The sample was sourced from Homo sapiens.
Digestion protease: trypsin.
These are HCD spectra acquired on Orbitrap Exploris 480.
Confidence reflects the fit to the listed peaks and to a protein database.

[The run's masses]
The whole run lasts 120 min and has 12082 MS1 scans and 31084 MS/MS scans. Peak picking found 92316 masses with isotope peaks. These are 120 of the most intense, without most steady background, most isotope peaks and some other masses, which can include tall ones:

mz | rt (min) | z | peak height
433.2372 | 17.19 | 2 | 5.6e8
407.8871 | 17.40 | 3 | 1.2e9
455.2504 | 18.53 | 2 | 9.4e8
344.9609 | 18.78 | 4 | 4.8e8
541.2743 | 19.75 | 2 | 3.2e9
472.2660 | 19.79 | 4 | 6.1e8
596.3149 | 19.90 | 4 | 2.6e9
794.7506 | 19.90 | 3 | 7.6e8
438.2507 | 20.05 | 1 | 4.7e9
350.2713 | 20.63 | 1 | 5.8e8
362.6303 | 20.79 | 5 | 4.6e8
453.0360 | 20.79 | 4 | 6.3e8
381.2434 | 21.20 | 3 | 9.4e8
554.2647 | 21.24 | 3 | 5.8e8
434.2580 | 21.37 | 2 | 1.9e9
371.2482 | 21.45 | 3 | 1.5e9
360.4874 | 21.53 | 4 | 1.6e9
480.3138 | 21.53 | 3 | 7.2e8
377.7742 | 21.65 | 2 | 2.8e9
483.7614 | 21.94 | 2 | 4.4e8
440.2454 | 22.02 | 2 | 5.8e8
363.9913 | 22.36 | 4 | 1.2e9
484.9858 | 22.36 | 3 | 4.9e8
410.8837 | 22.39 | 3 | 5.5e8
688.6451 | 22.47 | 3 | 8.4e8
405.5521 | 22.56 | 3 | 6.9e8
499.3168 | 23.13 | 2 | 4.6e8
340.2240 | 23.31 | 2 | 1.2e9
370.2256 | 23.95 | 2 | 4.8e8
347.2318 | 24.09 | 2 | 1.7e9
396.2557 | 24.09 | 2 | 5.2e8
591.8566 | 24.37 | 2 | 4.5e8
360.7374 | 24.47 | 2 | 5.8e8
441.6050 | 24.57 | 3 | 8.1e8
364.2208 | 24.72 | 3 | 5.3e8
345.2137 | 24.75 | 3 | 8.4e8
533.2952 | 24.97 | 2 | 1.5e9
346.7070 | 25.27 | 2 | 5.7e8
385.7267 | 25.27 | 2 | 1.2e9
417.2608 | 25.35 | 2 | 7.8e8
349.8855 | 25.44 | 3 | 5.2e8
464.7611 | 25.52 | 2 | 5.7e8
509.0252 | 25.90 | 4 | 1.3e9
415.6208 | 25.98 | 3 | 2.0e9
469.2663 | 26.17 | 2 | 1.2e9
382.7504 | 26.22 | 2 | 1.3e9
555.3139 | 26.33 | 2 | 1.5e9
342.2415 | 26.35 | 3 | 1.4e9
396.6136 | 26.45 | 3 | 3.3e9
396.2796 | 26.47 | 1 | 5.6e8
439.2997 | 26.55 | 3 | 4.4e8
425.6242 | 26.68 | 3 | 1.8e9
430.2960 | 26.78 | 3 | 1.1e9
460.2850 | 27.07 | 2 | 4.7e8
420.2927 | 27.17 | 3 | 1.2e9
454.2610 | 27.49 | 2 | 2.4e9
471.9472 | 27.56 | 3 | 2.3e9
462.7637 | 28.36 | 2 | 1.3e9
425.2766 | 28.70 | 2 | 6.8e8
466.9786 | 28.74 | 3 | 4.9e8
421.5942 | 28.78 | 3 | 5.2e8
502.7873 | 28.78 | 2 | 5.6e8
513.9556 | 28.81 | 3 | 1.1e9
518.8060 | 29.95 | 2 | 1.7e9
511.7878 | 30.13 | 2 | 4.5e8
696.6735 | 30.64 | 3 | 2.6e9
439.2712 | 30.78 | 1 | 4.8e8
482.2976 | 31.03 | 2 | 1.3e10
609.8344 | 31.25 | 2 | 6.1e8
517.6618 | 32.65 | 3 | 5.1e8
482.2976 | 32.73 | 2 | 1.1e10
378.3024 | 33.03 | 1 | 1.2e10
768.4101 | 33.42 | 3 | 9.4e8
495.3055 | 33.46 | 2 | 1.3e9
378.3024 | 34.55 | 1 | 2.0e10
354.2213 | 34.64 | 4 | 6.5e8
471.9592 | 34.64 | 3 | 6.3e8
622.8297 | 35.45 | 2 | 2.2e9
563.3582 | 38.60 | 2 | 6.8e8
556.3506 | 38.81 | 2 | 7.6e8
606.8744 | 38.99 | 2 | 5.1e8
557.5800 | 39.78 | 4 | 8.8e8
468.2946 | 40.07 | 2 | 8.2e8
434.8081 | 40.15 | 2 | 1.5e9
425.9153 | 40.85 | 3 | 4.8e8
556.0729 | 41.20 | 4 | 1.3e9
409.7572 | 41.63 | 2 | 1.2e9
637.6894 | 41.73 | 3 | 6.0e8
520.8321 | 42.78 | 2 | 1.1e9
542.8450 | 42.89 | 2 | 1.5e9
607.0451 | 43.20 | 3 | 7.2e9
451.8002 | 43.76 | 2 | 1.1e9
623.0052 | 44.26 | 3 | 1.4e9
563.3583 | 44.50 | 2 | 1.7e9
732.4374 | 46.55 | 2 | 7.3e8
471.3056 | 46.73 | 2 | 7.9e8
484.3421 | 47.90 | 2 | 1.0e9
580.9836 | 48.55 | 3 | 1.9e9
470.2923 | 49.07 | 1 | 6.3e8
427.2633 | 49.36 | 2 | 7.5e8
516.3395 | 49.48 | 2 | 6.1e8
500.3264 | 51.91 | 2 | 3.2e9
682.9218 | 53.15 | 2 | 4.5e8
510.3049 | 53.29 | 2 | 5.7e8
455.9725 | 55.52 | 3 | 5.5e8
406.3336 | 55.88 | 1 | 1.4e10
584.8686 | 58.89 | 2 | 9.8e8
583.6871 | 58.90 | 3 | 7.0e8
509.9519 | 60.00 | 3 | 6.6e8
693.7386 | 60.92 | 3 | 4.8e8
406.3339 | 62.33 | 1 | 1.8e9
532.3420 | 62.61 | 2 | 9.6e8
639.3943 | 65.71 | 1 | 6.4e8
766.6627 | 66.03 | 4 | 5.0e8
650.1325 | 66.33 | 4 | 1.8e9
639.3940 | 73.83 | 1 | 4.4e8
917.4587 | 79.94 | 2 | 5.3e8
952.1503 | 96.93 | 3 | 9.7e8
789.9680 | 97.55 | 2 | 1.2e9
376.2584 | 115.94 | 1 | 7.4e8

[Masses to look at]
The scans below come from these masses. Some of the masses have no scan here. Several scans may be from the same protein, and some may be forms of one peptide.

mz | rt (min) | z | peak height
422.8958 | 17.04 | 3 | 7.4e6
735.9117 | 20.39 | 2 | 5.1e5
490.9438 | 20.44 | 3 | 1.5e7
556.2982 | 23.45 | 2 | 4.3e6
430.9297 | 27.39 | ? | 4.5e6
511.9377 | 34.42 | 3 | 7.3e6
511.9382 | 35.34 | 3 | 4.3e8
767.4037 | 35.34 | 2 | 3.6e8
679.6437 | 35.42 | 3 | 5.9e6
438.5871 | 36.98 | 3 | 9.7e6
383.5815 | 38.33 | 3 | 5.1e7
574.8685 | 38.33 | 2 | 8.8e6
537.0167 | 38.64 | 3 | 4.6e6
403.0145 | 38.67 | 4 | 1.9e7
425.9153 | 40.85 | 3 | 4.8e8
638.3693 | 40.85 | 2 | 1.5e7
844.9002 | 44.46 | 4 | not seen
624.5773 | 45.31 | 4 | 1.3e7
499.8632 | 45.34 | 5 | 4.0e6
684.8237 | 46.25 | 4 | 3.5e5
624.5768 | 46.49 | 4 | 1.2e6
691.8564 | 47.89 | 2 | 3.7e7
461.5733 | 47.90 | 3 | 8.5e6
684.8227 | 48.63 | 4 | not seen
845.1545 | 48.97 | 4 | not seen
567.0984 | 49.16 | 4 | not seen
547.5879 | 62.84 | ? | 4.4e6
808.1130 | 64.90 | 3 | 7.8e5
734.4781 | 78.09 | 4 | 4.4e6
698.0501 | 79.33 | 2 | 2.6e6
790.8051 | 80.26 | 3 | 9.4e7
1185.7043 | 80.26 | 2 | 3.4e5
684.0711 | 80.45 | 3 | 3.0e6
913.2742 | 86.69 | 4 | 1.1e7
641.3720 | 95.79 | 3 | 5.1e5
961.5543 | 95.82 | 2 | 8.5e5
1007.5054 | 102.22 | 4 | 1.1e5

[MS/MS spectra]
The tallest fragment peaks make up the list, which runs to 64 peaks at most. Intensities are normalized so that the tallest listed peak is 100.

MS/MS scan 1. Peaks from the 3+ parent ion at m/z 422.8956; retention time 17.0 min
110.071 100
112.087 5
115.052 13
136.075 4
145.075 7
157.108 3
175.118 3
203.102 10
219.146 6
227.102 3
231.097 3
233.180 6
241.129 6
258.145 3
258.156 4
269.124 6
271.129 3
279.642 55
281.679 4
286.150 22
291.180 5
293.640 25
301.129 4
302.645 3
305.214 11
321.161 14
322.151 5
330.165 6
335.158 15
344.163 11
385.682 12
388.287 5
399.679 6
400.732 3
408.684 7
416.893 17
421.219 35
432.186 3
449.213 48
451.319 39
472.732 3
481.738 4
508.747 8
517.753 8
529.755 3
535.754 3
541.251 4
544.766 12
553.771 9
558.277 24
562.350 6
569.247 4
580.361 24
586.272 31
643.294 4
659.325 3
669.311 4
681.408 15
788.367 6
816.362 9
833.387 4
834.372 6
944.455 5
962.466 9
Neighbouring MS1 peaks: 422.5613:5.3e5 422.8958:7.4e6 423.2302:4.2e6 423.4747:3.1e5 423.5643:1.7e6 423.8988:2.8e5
Candidate: REYHTEK(+304.21)
Assignment confidence: high, 98%
Source protein: Fibrinogen alpha chain (FGA, P02671)
Peak identities: Imm-H 110.071, Imm-R-NH3 112.087, Imm-Y 136.075, internal TE-CO 203.102, internal TE 231.097, a2 258.156, b2-NH3 269.124, y2-H2O^2 281.679, b2 286.150, b4^2 293.640, internal YH 301.129, tag ion 305.214, b5-H2O^2 335.158, b5^2 344.163, b6-H2O^2 399.679, y4-H2O^2 400.732, b6^2 408.684, p-H2O^3 416.893, a3 421.219, b3-NH3 432.186, b3 449.213, y1 451.319, a4 558.277, y2-H2O 562.350, b4-NH3 569.247, y2 580.361, b4 586.272, b5-H2O 669.311, y3 681.408, a6 788.367, b6 816.362

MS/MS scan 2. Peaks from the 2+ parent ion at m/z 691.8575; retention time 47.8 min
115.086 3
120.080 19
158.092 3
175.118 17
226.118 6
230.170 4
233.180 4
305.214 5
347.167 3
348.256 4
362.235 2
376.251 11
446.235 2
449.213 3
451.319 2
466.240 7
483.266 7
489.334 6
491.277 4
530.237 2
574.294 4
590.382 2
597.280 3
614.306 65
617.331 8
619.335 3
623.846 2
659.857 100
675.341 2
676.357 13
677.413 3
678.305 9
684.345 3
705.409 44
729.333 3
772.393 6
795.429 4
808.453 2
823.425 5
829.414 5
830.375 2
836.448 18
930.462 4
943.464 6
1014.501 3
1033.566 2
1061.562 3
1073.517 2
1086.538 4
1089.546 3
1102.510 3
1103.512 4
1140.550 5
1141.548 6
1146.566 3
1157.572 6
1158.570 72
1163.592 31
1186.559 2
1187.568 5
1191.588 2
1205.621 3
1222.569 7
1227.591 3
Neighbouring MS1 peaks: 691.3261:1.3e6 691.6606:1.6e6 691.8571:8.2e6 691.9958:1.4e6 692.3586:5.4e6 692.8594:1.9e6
Candidate: (+304.21)-ALTDMPQM(+15.99)R
Assignment confidence: high, 99%
Source protein: Fibrinogen alpha chain (FGA, P02671)
Peak identities: y1-NH3 158.092, y1 175.118, tag ion 305.214, a1 348.256, b1 376.251, y4-CH4SO 483.266, b2 489.334, y4-NH3 530.237, b3 590.382, y5-CH4SO 614.306, p-CH4SO^2 659.857, a4 677.413, y5 678.305, b4 705.409, y6-CH4SO 729.333, a5 808.453, y7-CH4SO 830.375, b5 836.448, y8-CH4SO 943.464, a7 1033.566, b7 1061.562

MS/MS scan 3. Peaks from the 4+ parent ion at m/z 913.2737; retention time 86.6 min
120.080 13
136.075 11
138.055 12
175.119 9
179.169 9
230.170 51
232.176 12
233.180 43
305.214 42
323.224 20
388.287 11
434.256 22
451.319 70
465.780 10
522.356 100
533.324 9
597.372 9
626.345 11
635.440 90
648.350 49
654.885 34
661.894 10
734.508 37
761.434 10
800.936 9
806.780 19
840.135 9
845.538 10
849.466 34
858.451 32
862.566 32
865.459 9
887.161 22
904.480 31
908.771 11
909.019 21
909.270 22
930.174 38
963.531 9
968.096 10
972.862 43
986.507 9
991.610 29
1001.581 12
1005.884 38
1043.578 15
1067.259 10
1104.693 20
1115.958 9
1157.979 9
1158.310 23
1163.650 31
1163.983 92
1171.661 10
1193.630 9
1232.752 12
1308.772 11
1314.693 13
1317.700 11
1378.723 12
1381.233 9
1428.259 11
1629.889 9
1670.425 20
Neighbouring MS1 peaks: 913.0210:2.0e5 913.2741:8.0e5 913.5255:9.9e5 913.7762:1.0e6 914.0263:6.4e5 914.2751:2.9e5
Candidate: unknown

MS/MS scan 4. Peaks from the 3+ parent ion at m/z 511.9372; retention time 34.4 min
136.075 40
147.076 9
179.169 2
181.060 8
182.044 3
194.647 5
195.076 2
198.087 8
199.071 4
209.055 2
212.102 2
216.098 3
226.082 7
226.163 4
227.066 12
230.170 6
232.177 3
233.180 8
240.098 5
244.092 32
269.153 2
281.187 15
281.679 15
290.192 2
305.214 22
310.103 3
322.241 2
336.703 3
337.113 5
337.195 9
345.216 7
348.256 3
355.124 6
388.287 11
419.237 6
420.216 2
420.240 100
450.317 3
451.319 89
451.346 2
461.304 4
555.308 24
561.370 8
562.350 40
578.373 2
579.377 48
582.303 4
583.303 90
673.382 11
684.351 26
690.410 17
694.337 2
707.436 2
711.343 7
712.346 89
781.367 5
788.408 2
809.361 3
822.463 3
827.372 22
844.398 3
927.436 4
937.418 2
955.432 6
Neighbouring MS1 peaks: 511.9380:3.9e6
Candidate: (+304.21)-DYEDQQK(+304.21)
Assignment confidence: high, 99%
Source protein: Fibrinogen alpha chain (FGA, P02671)
Peak identities: Imm-Y 136.075, internal DQ-CO 216.098, y1^2 226.163, internal DQ 244.092, y2-NH3^2 281.679, y2^2 290.192, tag ion 305.214, b1 420.240, y1 451.319, a2 555.308, y2-H2O 561.370, y2-NH3 562.350, y2 579.377, b2 583.303, a3 684.351, y3-NH3 690.410, b3-H2O 694.337, y3 707.436, b3 712.346, b4-H2O 809.361, y4 822.463, b4 827.372, a5 927.436, b5-H2O 937.418, b5 955.432

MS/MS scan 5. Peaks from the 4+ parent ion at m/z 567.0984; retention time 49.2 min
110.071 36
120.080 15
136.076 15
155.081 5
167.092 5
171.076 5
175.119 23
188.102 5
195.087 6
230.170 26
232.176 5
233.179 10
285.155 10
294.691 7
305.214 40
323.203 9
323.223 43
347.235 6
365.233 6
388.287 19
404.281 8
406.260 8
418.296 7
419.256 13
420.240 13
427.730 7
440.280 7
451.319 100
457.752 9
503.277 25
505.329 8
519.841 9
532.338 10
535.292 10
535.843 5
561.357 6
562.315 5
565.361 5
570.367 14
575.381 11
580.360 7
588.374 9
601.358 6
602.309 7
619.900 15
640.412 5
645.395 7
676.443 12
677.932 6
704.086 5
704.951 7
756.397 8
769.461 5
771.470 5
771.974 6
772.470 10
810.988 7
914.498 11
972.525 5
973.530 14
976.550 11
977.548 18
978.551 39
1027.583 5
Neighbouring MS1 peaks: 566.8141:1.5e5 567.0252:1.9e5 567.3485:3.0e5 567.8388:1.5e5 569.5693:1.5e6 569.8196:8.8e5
Candidate: (+304.21)-TVTK(+304.21)TVIGPDGHK(+304.21)
Assignment confidence: high, 99%
Source protein: Fibrinogen alpha chain (FGA, P02671)
Peak identities: Imm-H 110.071, y2^2 294.691, tag ion 305.214, y3^2 323.203, b1 406.260, y5-H2O^2 420.240, y1 451.319, y6^2 457.752, b2 505.329, b4^2 519.841, b5-H2O^2 561.357, b5^2 570.367, y2 588.374, b6^2 619.900, y3 645.395, b7^2 676.443, b8^2 704.951, b10^2 810.988, y6 914.498, y7 1027.583

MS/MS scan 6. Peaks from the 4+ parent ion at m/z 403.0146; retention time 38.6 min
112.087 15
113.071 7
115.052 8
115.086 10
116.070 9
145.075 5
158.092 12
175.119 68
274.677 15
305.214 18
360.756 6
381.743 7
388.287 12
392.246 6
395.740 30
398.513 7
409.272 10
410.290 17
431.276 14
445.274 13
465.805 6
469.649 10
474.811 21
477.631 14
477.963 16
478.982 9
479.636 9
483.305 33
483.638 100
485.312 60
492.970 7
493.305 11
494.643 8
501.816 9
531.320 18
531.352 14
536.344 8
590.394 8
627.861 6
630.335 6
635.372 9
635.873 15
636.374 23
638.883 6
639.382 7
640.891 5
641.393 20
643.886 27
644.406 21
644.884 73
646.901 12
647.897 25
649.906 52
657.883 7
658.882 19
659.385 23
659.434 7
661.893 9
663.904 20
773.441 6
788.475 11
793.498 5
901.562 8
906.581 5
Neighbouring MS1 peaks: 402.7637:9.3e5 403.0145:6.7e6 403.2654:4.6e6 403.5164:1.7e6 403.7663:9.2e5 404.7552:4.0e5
Candidate: (+304.21)-SRIEVLK(+304.21)R
Assignment confidence: high, 99%
Source protein: Fibrinogen alpha chain (FGA, P02671)
Peak identities: Imm-R-NH3 112.087, y1-NH3 158.092, y1 175.119, b2^2 274.677, tag ion 305.214, y3^2 360.756, b1 392.246, b4^2 395.740, p-H2O^4 398.513, y4^2 410.290, b5^2 445.274, y5-H2O^2 465.805, y5^2 474.811, b7^3 478.982, b6-NH3^2 493.305, b6^2 501.816, b2-NH3 531.320, y6^2 531.352, y2-NH3 590.394, b3-NH3 644.406, b4-NH3 773.441

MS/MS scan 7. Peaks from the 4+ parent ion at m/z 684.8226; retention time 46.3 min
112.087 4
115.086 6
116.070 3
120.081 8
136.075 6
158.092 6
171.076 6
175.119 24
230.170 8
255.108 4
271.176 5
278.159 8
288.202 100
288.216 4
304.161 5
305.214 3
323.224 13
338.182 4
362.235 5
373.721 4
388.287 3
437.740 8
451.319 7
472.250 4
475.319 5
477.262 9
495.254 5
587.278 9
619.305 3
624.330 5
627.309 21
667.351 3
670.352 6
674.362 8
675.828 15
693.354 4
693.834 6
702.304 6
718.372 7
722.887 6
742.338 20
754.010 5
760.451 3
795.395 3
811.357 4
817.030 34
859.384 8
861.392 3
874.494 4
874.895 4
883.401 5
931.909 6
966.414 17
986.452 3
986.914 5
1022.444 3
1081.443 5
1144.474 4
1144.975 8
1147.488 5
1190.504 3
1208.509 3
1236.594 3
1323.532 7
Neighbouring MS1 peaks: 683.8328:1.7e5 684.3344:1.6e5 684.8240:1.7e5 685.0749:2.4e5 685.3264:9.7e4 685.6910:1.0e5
Candidate: (+304.21)-GDFSSANNRDN(+0.98)TYN(+0.98)RVSEDLR
Assignment confidence: low, 60%
Could also be: (+304.21)-GDFSSANN(+0.98)RDNTYN(+0.98)RVSEDLR [very low, 20%]; (+304.21)-GDFSSAN(+0.98)NRDNTYN(+0.98)RVSEDLR [very low, 15%]
Source protein: Fibrinogen alpha chain (FGA, P02671)
Peak identities for the first candidate: Imm-R-NH3 112.087, Imm-F 120.081, Imm-Y 136.075, y1-NH3 158.092, y1 175.119, y2-NH3 271.176, y2 288.202, tag ion 305.214, b1 362.235, y7^2 437.740, internal RVSE 472.250, b2 477.262, y8^2 495.254, y5 619.305, b3 624.330, b9^2 627.309, b4-H2O 693.354, y6 718.372, b11^2 742.338, y19^3 754.010, b19^3 817.030, b14^2 931.909, b9-NH3 1236.594

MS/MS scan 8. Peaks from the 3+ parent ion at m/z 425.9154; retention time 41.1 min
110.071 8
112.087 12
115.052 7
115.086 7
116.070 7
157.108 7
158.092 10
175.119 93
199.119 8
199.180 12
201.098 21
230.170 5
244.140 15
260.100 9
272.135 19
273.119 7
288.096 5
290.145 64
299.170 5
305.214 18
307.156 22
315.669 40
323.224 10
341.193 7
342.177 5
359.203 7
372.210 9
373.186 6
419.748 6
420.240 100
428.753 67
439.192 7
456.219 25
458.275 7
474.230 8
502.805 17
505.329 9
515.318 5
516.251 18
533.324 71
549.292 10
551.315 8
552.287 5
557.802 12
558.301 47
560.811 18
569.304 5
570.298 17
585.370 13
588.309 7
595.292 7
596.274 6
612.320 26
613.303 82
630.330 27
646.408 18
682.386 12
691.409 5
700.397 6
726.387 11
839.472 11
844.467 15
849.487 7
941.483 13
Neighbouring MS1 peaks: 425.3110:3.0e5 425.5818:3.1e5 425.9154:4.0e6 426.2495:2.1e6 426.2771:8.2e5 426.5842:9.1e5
Candidate: (+304.21)-DLLPSRDR
Assignment confidence: high, 99%
Source protein: Fibrinogen alpha chain (FGA, P02671)
Peak identities: Imm-R-NH3 112.087, y1-H2O 157.108, y1-NH3 158.092, y1 175.119, internal SR 244.140, y2-H2O 272.135, y2-NH3 273.119, y2 290.145, tag ion 305.214, y5-NH3^2 307.156, y5^2 315.669, internal PSR 341.193, y6^2 372.210, y7-H2O^2 419.748, b1 420.240, y7^2 428.753, internal PSRD 456.219, a2 505.329, b2-H2O 515.318, y4-NH3 516.251, b2 533.324, b7^2 551.315, y5-H2O 612.320, y5-NH3 613.303, y5 630.330, b3 646.408, y6-NH3 726.387, y7-NH3 839.472

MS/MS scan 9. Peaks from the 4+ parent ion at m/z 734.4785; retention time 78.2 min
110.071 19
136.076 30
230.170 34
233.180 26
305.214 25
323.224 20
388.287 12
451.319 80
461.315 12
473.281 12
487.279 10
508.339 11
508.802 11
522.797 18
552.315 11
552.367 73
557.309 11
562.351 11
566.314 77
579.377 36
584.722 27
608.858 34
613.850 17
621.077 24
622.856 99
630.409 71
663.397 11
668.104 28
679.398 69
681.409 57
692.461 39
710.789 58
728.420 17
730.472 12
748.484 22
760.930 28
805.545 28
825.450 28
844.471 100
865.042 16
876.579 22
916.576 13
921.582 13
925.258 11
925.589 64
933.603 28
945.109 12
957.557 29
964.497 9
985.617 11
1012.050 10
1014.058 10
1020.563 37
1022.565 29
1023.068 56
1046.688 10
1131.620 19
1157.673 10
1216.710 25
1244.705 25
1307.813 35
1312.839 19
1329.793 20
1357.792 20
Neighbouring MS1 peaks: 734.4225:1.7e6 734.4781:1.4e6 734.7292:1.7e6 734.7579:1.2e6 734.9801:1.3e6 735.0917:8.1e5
Candidate: (+304.21)-K(+304.21)VIE(+14.02)K(+304.21)VQHIQLLQK(+304.21)
Assignment confidence: medium, 80%
Could also be: anything else [very low, 20%]
Source protein: Fibrinogen alpha chain (FGA, P02671), if the peptide is right
Peak identities: Imm-H 110.071, tag ion 305.214, y1 451.319, y2-NH3 562.351, y2 579.377, b7^3 584.722, b8^3 630.409, b9^3 668.104, y3 692.461, b10^3 710.789, b11^3 748.484, y4 805.545, b7^2 876.579, y5-NH3 916.576, y5 933.603, b8^2 945.109, y6 1046.688

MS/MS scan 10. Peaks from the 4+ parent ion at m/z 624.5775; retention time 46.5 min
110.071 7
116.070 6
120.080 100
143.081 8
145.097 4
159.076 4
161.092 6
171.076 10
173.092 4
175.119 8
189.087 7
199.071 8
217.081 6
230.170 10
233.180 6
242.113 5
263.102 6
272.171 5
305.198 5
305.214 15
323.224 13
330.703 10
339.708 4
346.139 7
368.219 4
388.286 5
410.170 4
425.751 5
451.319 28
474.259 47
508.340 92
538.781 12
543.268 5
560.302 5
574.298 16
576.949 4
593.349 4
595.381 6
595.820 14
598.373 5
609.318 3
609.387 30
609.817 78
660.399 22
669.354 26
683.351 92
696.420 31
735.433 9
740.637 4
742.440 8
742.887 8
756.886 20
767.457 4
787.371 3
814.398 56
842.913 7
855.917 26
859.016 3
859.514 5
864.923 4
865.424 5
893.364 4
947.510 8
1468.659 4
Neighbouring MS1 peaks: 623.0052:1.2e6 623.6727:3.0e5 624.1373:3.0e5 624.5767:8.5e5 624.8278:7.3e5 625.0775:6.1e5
Candidate: (+304.21)-HRHPDEAAFFDTASTGK(+304.21)
Assignment confidence: high, 99%
Source protein: Fibrinogen alpha chain (FGA, P02671)
Peak identities: Imm-H 110.071, Imm-F 120.080, internal AA 143.081, internal TA-CO 145.097, internal AS 159.076, internal ST-CO 161.092, internal ST-H2O 171.076, internal TA 173.092, internal ST 189.087, internal DT-H2O 199.071, internal DT 217.081, internal FD 263.102, y3^2 305.198, tag ion 305.214, y4-H2O^2 339.708, b3^2 368.219, internal FFD 410.170, y6-H2O^2 425.751, y1 451.319, b5^2 474.259, y2 508.340, b6^2 538.781, b11^3 543.268, b7^2 574.298, b12^3 576.949, b2 598.373, y3 609.387, b8^2 609.817, b9^2 683.351, y4 696.420, b3 735.433, b10^2 756.886, y5 767.457, b11^2 814.398, b12-H2O^2 855.917, b12^2 864.923, b12^2 M+1 865.424, b5 947.510

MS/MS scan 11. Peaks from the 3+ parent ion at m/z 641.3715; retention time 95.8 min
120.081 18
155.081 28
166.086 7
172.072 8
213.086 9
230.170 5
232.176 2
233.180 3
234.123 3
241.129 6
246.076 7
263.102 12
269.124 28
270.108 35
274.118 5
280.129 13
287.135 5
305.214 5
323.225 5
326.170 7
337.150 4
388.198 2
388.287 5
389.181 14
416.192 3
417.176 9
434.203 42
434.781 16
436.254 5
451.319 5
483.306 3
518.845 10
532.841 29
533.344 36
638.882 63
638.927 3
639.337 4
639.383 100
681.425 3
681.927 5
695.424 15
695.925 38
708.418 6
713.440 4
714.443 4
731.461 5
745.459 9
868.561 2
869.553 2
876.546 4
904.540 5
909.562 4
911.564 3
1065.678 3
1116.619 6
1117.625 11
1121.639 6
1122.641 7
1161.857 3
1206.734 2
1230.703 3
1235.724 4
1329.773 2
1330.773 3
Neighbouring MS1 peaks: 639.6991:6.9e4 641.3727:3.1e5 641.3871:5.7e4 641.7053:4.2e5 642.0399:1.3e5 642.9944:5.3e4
Candidate: (+304.21)-MK(+304.21)PVPDLVPGNF
Assignment confidence: high, 99%
Source protein: Fibrinogen alpha chain (FGA, P02671)
Peak identities: Imm-F 120.081, y1 166.086, y2-NH3 263.102, internal PGN 269.124, y2 280.129, tag ion 305.214, internal PDL 326.170, y3 337.150, y4-H2O 416.192, y4-NH3 417.176, y4 434.203, b2^2 434.781, b1 436.254, b3^2 483.306, b4^2 532.841, b4^2 M+1 533.344, b6^2 638.882, b7^2 695.424, b2 868.561

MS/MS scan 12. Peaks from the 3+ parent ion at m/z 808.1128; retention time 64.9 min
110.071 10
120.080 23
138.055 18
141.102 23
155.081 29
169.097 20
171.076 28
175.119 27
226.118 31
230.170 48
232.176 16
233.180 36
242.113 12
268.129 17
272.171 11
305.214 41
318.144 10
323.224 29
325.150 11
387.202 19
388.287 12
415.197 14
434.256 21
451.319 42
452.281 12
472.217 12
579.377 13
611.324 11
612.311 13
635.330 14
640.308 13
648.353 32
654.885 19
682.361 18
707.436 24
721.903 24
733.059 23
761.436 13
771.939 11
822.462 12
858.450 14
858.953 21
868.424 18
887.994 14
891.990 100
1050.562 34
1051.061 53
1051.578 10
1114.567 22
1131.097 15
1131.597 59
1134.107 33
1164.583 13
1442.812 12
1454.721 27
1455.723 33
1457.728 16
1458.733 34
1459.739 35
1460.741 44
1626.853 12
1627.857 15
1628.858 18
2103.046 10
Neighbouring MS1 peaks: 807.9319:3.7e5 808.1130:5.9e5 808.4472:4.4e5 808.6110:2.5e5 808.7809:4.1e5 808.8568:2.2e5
Relative to scan 4, the neutral mass is about 888.53 Da heavier. Shared peaks include that scan's y1, y2, y3 and y4.
Candidate: (+304.21)-EVDLK(+304.21)DYEDQQK(+304.21)
Assignment confidence: high, 99%
Source protein: Fibrinogen alpha chain (FGA, P02671)
Peak identities: tag ion 305.214, b1 434.256, y1 451.319, y2 579.377, b3 648.353, b6^2 654.885, y3 707.436, b4 761.436, y4 822.462, b9^2 858.450, b9^2 M+1 858.953, y9^2 887.994, y6 1114.567

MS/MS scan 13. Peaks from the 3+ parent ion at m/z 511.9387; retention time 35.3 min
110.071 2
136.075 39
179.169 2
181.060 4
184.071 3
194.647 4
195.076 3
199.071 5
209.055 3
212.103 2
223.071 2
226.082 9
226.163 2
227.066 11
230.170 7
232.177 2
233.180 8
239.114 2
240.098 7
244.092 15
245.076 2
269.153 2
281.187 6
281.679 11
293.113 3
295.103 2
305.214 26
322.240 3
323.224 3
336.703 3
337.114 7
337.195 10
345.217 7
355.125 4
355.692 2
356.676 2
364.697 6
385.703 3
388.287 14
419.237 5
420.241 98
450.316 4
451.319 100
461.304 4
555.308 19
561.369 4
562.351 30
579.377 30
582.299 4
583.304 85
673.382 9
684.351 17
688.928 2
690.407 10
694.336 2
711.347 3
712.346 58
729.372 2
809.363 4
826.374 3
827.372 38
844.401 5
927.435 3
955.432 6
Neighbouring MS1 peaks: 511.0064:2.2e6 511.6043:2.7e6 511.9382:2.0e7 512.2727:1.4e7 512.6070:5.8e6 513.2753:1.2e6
Same precursor as scan 4. The peaks in common include that scan's b1, b2, b3, b4, b5, y1, y1^2 and y2.
Candidate: (+304.21)-DYEDQQK(+304.21)
Assignment confidence: high, 99%
Source protein: Fibrinogen alpha chain (FGA, P02671)
Peak identities: Imm-Y 136.075, y1^2 226.163, internal ED-H2O 227.066, internal DQ 244.092, internal ED 245.076, y2-NH3^2 281.679, internal YE 293.113, tag ion 305.214, b1 420.241, y1 451.319, a2 555.308, y2-H2O 561.369, y2-NH3 562.351, y2 579.377, b2 583.304, a3 684.351, y3-NH3 690.407, b3-H2O 694.336, b3 712.346, b4-H2O 809.363, b4 827.372, a5 927.435, b5 955.432

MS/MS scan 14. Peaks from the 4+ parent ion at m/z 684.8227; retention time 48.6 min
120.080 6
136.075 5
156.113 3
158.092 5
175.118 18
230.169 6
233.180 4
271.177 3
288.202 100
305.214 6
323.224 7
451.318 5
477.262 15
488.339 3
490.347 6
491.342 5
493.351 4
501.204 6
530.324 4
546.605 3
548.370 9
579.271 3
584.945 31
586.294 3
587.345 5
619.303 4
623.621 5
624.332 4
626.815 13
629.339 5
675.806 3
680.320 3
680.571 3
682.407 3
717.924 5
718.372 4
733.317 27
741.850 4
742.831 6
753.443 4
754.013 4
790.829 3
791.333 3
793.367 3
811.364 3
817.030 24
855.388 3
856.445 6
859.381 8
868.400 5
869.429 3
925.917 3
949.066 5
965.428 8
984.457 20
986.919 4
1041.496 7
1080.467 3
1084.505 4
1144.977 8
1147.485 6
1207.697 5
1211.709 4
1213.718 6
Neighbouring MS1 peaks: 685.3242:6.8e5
Candidate: (+304.21)-GDFSSAN(+0.98)NRDN(+0.98)TYNRVSEDLR
Assignment confidence: fairly high, 90%
Could also be: (+304.21)-GDFSSAN(+0.98)N(+0.98)RDNTYNRVSEDLR [very low, 5%]
Source protein: Fibrinogen alpha chain (FGA, P02671)
Peak identities for the first candidate: Imm-F 120.080, Imm-Y 136.075, y1-NH3 158.092, y1 175.118, y2-NH3 271.177, y2 288.202, tag ion 305.214, b2 477.262, internal N(+0.98)NRD 501.204, y14^3 584.945, y5 619.303, b3 624.332, y10^2 626.815, p-H2O^4 680.320, p-NH3^4 680.571, y6 718.372, y12^2 741.850, b11^2 742.831, y19^3 754.013, b19^3 817.030, y14-NH3^2 868.400, b6 869.429, y15-NH3^2 925.917, b7 984.457

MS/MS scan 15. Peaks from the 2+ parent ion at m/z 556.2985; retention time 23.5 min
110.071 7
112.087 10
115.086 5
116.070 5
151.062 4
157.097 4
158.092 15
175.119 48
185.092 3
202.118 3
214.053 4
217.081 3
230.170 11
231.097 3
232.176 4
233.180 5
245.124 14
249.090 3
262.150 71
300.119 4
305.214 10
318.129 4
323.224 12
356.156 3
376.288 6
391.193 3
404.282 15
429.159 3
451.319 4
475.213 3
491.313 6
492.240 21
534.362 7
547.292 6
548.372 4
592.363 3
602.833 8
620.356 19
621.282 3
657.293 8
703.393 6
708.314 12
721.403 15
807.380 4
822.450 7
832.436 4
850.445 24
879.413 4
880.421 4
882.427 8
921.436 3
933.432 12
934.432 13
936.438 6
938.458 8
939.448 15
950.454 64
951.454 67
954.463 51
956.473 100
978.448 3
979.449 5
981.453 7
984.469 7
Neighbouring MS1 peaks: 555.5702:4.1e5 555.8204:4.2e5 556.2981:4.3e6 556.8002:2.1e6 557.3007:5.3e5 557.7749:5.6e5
Candidate: (+304.21)-VSETESR
Assignment confidence: high, 99%
Source protein: Fibrinogen alpha chain (FGA, P02671)
Peak identities: Imm-R-NH3 112.087, y1-NH3 158.092, y1 175.119, y2-NH3 245.124, y2 262.150, internal SET-H2O 300.119, tag ion 305.214, internal SET 318.129, a1 376.288, y3 391.193, b1 404.282, y4-NH3 475.213, b2 491.313, y4 492.240, p-H2O^2 547.292, a3 592.363, b3 620.356, y5 621.282, b4-H2O 703.393, y6 708.314, b4 721.403, a5 822.450, b5-H2O 832.436, b5 850.445

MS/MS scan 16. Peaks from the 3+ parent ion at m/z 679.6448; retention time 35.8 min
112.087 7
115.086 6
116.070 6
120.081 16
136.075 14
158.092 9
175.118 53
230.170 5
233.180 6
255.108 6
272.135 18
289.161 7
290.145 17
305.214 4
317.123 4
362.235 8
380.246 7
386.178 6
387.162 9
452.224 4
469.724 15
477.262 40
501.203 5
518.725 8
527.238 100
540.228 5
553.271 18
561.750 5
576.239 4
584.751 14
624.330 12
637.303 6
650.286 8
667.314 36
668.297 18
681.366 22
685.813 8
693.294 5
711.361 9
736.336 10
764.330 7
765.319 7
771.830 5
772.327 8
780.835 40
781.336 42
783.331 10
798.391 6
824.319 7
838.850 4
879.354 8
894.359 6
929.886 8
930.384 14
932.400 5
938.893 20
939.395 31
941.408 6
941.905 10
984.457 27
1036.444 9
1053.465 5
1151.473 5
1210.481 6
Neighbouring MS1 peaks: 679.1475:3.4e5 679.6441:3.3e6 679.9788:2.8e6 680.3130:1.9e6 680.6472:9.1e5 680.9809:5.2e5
Relative to scan 14, this peptide measures about 699.35 Da lighter. Recurring here: scan 14's b2, b3, b7 and y1.
Candidate: (+304.21)-GDFSSAN(+0.98)N(+0.98)RDNTYNR
Assignment confidence: fairly high, 95%
Could also be: (+304.21)-GDFSSAN(+0.98)NRDN(+0.98)TYNR [very low, 5%]
Source protein: Fibrinogen alpha chain (FGA, P02671)
Peak identities for the first candidate: Imm-R-NH3 112.087, Imm-F 120.081, Imm-Y 136.075, y1-NH3 158.092, y1 175.118, y2-NH3 272.135, y2 289.161, tag ion 305.214, b1 362.235, internal RDN 386.178, internal N(+0.98)N(+0.98)R 387.162, y3 452.224, y7^2 469.724, b2 477.262, internal N(+0.98)RDN 501.203, y8-NH3^2 518.725, y8^2 527.238, y4 553.271, y9-NH3^2 576.239, y9^2 584.751, b3 624.330, y5-NH3 650.286, y5 667.314, b10^2 685.813, b4 711.361, y6-H2O 764.330, y6-NH3 765.319, y13-H2O^2 771.830, y13-NH3^2 772.327, y13^2 780.835, y13^2 M+1 781.336, b5 798.391, b7 984.457, y8-NH3 1036.444, y8 1053.465, y9-NH3 1151.473

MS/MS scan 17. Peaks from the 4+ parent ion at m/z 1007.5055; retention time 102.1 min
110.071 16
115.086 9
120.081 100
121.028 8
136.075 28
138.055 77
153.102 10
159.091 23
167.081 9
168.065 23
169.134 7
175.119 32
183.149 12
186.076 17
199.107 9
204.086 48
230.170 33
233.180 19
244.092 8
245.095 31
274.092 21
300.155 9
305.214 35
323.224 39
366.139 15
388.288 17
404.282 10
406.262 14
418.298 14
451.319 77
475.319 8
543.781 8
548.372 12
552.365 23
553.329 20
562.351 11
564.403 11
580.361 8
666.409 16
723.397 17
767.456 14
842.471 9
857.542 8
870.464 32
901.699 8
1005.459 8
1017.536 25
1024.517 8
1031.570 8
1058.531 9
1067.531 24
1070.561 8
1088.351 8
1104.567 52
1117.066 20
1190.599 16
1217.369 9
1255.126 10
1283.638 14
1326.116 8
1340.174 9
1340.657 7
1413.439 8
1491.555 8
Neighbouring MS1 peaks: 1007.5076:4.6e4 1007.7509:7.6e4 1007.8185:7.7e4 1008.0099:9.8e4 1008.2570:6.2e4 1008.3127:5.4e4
Candidate: (+304.21)-TFP(+15.99)GFFSPM(+15.99)LGEFVSETESRGSESGIFTNTK(+304.21)
Assignment confidence: low, 50%
Could also be: (+304.21)-TFP(+15.99)GFFSP(+15.99)MLGEFVSETESRGSESGIFTNTK(+304.21) [very low, 20%]; anything else [very low, 30%]
Source protein: Fibrinogen alpha chain (FGA, P02671), if the peptide is right
Peak identities for the first candidate: Imm-F 120.081, internal LGE 300.155, tag ion 305.214, b1 406.262, y1 451.319, y2 552.365, b2 553.329, y3 666.409, b4 723.397, y4 767.456, a5 842.471, b5 870.464, b6 1017.536, y17-H2O^2 1058.531, y17^2 1067.531, b7 1104.567, y18^2 1117.066, y19^2 1190.599, y20^2 1255.126, y21^2 1283.638, y22^2 1340.174

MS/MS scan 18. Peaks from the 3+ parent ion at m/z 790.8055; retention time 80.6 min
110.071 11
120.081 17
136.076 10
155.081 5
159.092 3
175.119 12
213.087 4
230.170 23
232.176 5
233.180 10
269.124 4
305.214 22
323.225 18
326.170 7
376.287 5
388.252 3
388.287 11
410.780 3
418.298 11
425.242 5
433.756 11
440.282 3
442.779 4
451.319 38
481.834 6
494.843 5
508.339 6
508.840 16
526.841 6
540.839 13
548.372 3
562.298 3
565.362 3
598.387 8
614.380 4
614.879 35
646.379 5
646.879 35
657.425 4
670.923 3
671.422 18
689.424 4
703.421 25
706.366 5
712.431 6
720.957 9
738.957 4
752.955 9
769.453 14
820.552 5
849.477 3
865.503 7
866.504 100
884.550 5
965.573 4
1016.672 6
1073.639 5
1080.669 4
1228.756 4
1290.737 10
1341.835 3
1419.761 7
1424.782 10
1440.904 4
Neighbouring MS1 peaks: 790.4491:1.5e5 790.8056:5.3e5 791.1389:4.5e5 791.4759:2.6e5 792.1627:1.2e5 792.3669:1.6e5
Candidate: (+304.21)-M(+15.99)K(+304.21)PVPDLVPGNFK(+304.21)
Assignment confidence: high, 99%
Source protein: Fibrinogen alpha chain (FGA, P02671)
Peak identities: Imm-F 120.081, internal PG 155.081, internal PD 213.087, internal PGN 269.124, tag ion 305.214, internal PDL 326.170, y5-NH3^2 425.242, y5^2 433.756, b2^2 442.779, y1 451.319, b4^2 540.839, y2 598.387, b6^2 646.879, b7^2 703.421, y3 712.431, b8^2 752.955, y4 769.453, b2-CH4SO 820.552, y5-NH3 849.477, y5 866.504, b2 884.550, y6 965.573, b4-CH4SO 1016.672, b4 1080.669, b6-CH4SO 1228.756, y9 1290.737, b7-CH4SO 1341.835, b8-CH4SO 1440.904

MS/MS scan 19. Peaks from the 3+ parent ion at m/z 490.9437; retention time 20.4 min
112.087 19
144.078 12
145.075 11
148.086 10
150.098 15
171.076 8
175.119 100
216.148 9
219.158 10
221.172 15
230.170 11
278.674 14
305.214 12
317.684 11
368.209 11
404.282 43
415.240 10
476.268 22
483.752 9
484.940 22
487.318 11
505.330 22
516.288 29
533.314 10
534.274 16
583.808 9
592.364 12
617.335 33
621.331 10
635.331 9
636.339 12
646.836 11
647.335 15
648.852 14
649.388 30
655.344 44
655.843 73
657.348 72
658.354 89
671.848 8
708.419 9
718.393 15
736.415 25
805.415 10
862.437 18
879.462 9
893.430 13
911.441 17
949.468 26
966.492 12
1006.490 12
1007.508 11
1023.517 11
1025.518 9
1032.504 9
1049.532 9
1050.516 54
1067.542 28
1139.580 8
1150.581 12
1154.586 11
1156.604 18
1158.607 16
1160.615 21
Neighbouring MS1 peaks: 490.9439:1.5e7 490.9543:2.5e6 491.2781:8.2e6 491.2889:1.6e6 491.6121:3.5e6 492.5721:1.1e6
Candidate: (+304.21)-VTSGSTTTTRR
Assignment confidence: high, 99%
Source protein: Fibrinogen alpha chain (FGA, P02671)
Peak identities: Imm-R-NH3 112.087, y1 175.119, tag ion 305.214, y5^2 317.684, y6^2 368.209, b1 404.282, y3-NH3 415.240, y9^2 483.752, p-H2O^3 484.940, b2-H2O 487.318, b2 505.330, y4-NH3 516.288, y4 533.314, y10^2 534.274, b3 592.364, y5-NH3 617.335, b10^2 648.852, b4 649.388, a5 708.419, b5 736.415, y7-NH3 805.415, y8-NH3 862.437, y8 879.462, y9-NH3 949.468, y9 966.492, y10-H2O 1049.532, y10-NH3 1050.516, y10 1067.542

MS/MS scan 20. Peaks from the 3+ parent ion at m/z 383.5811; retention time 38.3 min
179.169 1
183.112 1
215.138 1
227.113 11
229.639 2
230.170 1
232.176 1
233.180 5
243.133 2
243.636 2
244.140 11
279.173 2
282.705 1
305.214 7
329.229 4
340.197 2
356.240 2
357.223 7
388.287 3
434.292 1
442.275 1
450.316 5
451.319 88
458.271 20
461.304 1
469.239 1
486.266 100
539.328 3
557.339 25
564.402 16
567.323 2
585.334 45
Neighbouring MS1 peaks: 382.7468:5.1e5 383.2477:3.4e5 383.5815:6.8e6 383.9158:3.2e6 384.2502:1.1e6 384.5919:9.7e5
Candidate: SRIEVLK(+304.21)
Assignment confidence: high, 99%
Source protein: Fibrinogen alpha chain (FGA, P02671)
Peak identities: internal IE-CO 215.138, b2-NH3 227.113, internal IE 243.133, b4^2 243.636, b2 244.140, y2^2 282.705, tag ion 305.214, a3 329.229, b3-NH3 340.197, b3 357.223, y1-NH3 434.292, y1 451.319, a4 458.271, b4-NH3 469.239, b4 486.266, a5 557.339, y2 564.402, b5-H2O 567.323, b5 585.334

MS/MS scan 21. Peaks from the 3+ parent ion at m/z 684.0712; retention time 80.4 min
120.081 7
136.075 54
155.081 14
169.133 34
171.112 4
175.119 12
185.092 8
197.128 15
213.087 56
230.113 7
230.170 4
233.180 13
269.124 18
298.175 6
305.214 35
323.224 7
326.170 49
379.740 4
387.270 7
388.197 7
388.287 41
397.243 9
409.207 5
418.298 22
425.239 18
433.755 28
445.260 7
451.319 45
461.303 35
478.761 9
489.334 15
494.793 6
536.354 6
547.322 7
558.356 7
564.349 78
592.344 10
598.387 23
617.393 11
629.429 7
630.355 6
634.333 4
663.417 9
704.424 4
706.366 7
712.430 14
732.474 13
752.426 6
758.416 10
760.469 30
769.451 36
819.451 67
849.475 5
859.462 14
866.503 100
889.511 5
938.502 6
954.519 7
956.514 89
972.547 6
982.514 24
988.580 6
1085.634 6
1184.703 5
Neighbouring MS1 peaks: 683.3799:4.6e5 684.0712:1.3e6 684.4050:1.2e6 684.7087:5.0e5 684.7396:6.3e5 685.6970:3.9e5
Compared with scan 18, this peptide measures about 320.20 Da lighter. The peaks in common include that scan's y1, y2, y3, y4, y5 and y5^2. Moved by the same mass: that scan's b2 to 564.349, b4 to 760.469.
Candidate: MK(+304.21)PVPDLVPGNFK(+304.21)
Assignment confidence: high, 99%
Source protein: Fibrinogen alpha chain (FGA, P02671)
Peak identities: Imm-F 120.081, internal PGN 269.124, tag ion 305.214, internal PDL 326.170, internal PVPD 409.207, y5-NH3^2 425.239, y5^2 433.755, y1 451.319, a2 536.354, b2-NH3 547.322, b2 564.349, y2 598.387, internal K(+304.21)PV 629.429, y3 712.430, a4 732.474, y4-NH3 752.426, b4 760.469, y4 769.451, y5-NH3 849.475, y5 866.503, b6 972.547, b7 1085.634, b8 1184.703

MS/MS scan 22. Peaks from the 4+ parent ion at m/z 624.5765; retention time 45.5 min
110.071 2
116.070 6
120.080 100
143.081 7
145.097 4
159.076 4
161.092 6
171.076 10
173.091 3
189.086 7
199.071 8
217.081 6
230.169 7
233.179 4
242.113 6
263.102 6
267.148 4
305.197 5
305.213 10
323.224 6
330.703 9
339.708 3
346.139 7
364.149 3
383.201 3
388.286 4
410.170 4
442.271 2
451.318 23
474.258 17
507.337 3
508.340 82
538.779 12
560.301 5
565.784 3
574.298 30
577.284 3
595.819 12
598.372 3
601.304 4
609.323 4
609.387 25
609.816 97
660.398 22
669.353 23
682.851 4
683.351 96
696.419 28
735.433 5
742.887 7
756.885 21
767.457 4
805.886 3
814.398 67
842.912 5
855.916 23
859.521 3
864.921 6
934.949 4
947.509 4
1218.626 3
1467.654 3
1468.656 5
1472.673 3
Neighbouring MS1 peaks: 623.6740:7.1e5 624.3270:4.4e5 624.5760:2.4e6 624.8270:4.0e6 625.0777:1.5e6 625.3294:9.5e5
Same precursor as scan 10. Recurring here: scan 10's b11^2, b12^2, y1, y2, y3, y3^2, y4 and y5.
Candidate: (+304.21)-HRHPDEAAFFDTASTGK(+304.21)
Assignment confidence: high, 99%
Source protein: Fibrinogen alpha chain (FGA, P02671)
Peak identities: Imm-H 110.071, Imm-F 120.080, internal AA 143.081, internal TA-CO 145.097, internal AS 159.076, internal ST-CO 161.092, internal ST-H2O 171.076, internal TA 173.091, internal ST 189.086, internal DT-H2O 199.071, internal DT 217.081, internal FD 263.102, y3^2 305.197, tag ion 305.213, y4-H2O^2 339.708, internal FDT-H2O 346.139, internal FDT 364.149, b7^3 383.201, internal FFD 410.170, b1 442.271, y1 451.318, b5^2 474.258, y2 508.340, b6^2 538.779, b7-NH3^2 565.784, b7^2 574.298, b2 598.372, b8-NH3^2 601.304, y3 609.387, b8^2 609.816, b9^2 683.351, y4 696.419, b3 735.433, b10^2 756.885, y5 767.457, b11-NH3^2 805.886, b11^2 814.398, b12-H2O^2 855.916, b12^2 864.921, b14-H2O^2 934.949, b5 947.509, b8 1218.626

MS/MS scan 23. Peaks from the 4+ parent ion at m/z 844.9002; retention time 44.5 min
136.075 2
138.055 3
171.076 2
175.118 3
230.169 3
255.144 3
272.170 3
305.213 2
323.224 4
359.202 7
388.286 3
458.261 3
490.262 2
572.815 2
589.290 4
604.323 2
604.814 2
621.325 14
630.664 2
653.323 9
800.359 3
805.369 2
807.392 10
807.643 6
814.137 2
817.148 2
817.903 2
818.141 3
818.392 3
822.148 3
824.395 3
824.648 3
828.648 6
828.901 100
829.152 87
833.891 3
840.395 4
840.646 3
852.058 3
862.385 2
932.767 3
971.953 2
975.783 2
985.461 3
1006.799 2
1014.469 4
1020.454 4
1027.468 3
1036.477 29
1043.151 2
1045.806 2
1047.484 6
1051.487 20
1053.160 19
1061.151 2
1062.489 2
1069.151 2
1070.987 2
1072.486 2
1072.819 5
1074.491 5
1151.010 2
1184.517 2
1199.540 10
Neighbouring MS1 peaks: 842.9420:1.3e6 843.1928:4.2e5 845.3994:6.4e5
Candidate: (+304.21)-M(+15.99)ELERPGGN(+0.98)EITRGGSTSYGTGSETESPR
Assignment confidence: fairly high, 95%
Source protein: Fibrinogen alpha chain (FGA, P02671)
Peak identities: Imm-Y 136.075, y1 175.118, y2-NH3 255.144, y2 272.170, tag ion 305.213, y3 359.202, b5^2 490.262, y5 589.290, b9^2 653.323, y7 805.369, p-CH4SO^4 828.901, p-CH4SO^4 M+1 829.152, p-H2O^4 840.395, p-NH3^4 840.646, y25^3 852.058, y8 862.385, y27^3 932.767, y19^2 971.953, y28^3 975.783, b26^3 1006.799, y10 1020.454, y20-H2O^2 1027.468, y20^2 1036.477, y23^2 1151.010, y24^2 1199.540

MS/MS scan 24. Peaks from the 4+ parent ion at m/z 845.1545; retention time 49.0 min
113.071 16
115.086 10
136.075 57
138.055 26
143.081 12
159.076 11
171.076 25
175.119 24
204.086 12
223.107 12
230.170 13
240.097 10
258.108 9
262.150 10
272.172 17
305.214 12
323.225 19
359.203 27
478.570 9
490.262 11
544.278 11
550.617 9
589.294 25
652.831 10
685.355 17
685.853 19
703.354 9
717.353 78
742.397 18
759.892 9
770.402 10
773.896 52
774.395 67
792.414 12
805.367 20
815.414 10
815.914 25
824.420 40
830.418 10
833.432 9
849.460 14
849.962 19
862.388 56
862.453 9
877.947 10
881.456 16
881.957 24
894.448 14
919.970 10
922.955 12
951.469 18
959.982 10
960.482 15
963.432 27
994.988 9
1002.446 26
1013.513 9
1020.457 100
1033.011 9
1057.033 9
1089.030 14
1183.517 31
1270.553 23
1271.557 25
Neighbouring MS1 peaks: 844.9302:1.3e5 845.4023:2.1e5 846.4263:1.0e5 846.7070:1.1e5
Candidate: (+304.21)-M(+15.99)ELERPGGNEITRGGSTSYGTGSETESPR isolated at M+2
Assignment confidence: medium, 80%
Could also be: (+304.21)-MELERP(+15.99)GGNEITRGGSTSYGTGSETESPR isolated at M+2 [very low, 15%]
Source protein: Fibrinogen alpha chain (FGA, P02671)
Peak identities for the first candidate: Imm-Y 136.075, internal GT 159.076, y1 175.119, y2 272.172, tag ion 305.214, y3 359.203, b5^2 490.262, y5 589.294, b9^2 652.831, b10^2 717.353, b11^2 773.896, b11^2 M+1 774.395, y7 805.367, b12-H2O^2 815.414, b12-H2O^2 M+1 815.914, b12^2 824.420, y8 862.388, y9 963.432, y10-H2O 1002.446, y10 1020.457, y11 1183.517, y12 1270.553, y12 M+1 1271.557

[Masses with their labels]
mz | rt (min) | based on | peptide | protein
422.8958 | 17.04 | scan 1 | REYHTEK(+304.21) | FGA
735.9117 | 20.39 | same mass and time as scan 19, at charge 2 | (+304.21)-VTSGSTTTTRR | FGA
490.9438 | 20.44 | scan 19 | (+304.21)-VTSGSTTTTRR | FGA
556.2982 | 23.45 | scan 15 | (+304.21)-VSETESR | FGA
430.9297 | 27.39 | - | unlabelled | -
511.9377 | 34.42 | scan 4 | (+304.21)-DYEDQQK(+304.21) | FGA
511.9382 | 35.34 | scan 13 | (+304.21)-DYEDQQK(+304.21) | FGA
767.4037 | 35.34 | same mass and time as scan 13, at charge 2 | (+304.21)-DYEDQQK(+304.21) | FGA
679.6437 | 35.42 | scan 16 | (+304.21)-GDFSSAN(+0.98)N(+0.98)RDNTYNR (site uncertain) | FGA
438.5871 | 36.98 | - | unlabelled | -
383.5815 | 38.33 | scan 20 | SRIEVLK(+304.21) | FGA
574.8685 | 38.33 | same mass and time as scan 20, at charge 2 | SRIEVLK(+304.21) | FGA
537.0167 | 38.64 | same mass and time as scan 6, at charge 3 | (+304.21)-SRIEVLK(+304.21)R | FGA
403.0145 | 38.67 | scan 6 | (+304.21)-SRIEVLK(+304.21)R | FGA
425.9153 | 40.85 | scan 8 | (+304.21)-DLLPSRDR | FGA
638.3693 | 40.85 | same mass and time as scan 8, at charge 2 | (+304.21)-DLLPSRDR | FGA
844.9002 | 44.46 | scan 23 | (+304.21)-M(+15.99)ELERPGGN(+0.98)EITRGGSTSYGTGSETESPR | FGA
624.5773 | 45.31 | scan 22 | (+304.21)-HRHPDEAAFFDTASTGK(+304.21) | FGA
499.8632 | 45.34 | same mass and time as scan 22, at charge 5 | (+304.21)-HRHPDEAAFFDTASTGK(+304.21) | FGA
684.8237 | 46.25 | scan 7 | (+304.21)-GDFSSANNRDN(+0.98)TYN(+0.98)RVSEDLR (site uncertain) | FGA
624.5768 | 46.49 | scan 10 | (+304.21)-HRHPDEAAFFDTASTGK(+304.21) | FGA
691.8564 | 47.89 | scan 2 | (+304.21)-ALTDMPQM(+15.99)R | FGA
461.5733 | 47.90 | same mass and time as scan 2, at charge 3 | (+304.21)-ALTDMPQM(+15.99)R | FGA
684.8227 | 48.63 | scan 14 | (+304.21)-GDFSSAN(+0.98)NRDN(+0.98)TYNRVSEDLR (site uncertain) | FGA
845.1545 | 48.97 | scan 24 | (+304.21)-M(+15.99)ELERPGGNEITRGGSTSYGTGSETESPR isolated at M+2 (site uncertain) | FGA
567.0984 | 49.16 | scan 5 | (+304.21)-TVTK(+304.21)TVIGPDGHK(+304.21) | FGA
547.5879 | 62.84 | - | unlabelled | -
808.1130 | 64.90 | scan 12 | (+304.21)-EVDLK(+304.21)DYEDQQK(+304.21) | FGA
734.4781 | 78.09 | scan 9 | (+304.21)-K(+304.21)VIE(+14.02)K(+304.21)VQHIQLLQK(+304.21) (uncertain) | FGA, if the peptide is right
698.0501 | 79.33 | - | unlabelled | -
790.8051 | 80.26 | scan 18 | (+304.21)-M(+15.99)K(+304.21)PVPDLVPGNFK(+304.21) | FGA
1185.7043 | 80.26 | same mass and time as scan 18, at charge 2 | (+304.21)-M(+15.99)K(+304.21)PVPDLVPGNFK(+304.21) | FGA
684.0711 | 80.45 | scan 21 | MK(+304.21)PVPDLVPGNFK(+304.21) | FGA
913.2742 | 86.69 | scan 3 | unlabelled | -
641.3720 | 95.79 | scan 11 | (+304.21)-MK(+304.21)PVPDLVPGNF | FGA
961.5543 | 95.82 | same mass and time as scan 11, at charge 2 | (+304.21)-MK(+304.21)PVPDLVPGNF | FGA
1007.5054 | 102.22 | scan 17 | (+304.21)-TFP(+15.99)GFFSPM(+15.99)LGEFVSETESRGSESGIFTNTK(+304.21) (uncertain) | FGA, if the peptide is right

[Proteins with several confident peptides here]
- Scans 1, 2, 4, 5, 6, 7, 8, 10, 11, 12, 13, 14, 15, 16, 18, 19, 20, 21, 22, 23 and 24: 16 peptides of Fibrinogen alpha chain (FGA, P02671). These scans cover residues 115-143, 191-202, 211-218, 226-238, 250-287, 426-432, 449-459, 464-476, 511-527 and 541-547 of its 866 residues. Scans 9 and 17 may belong here too.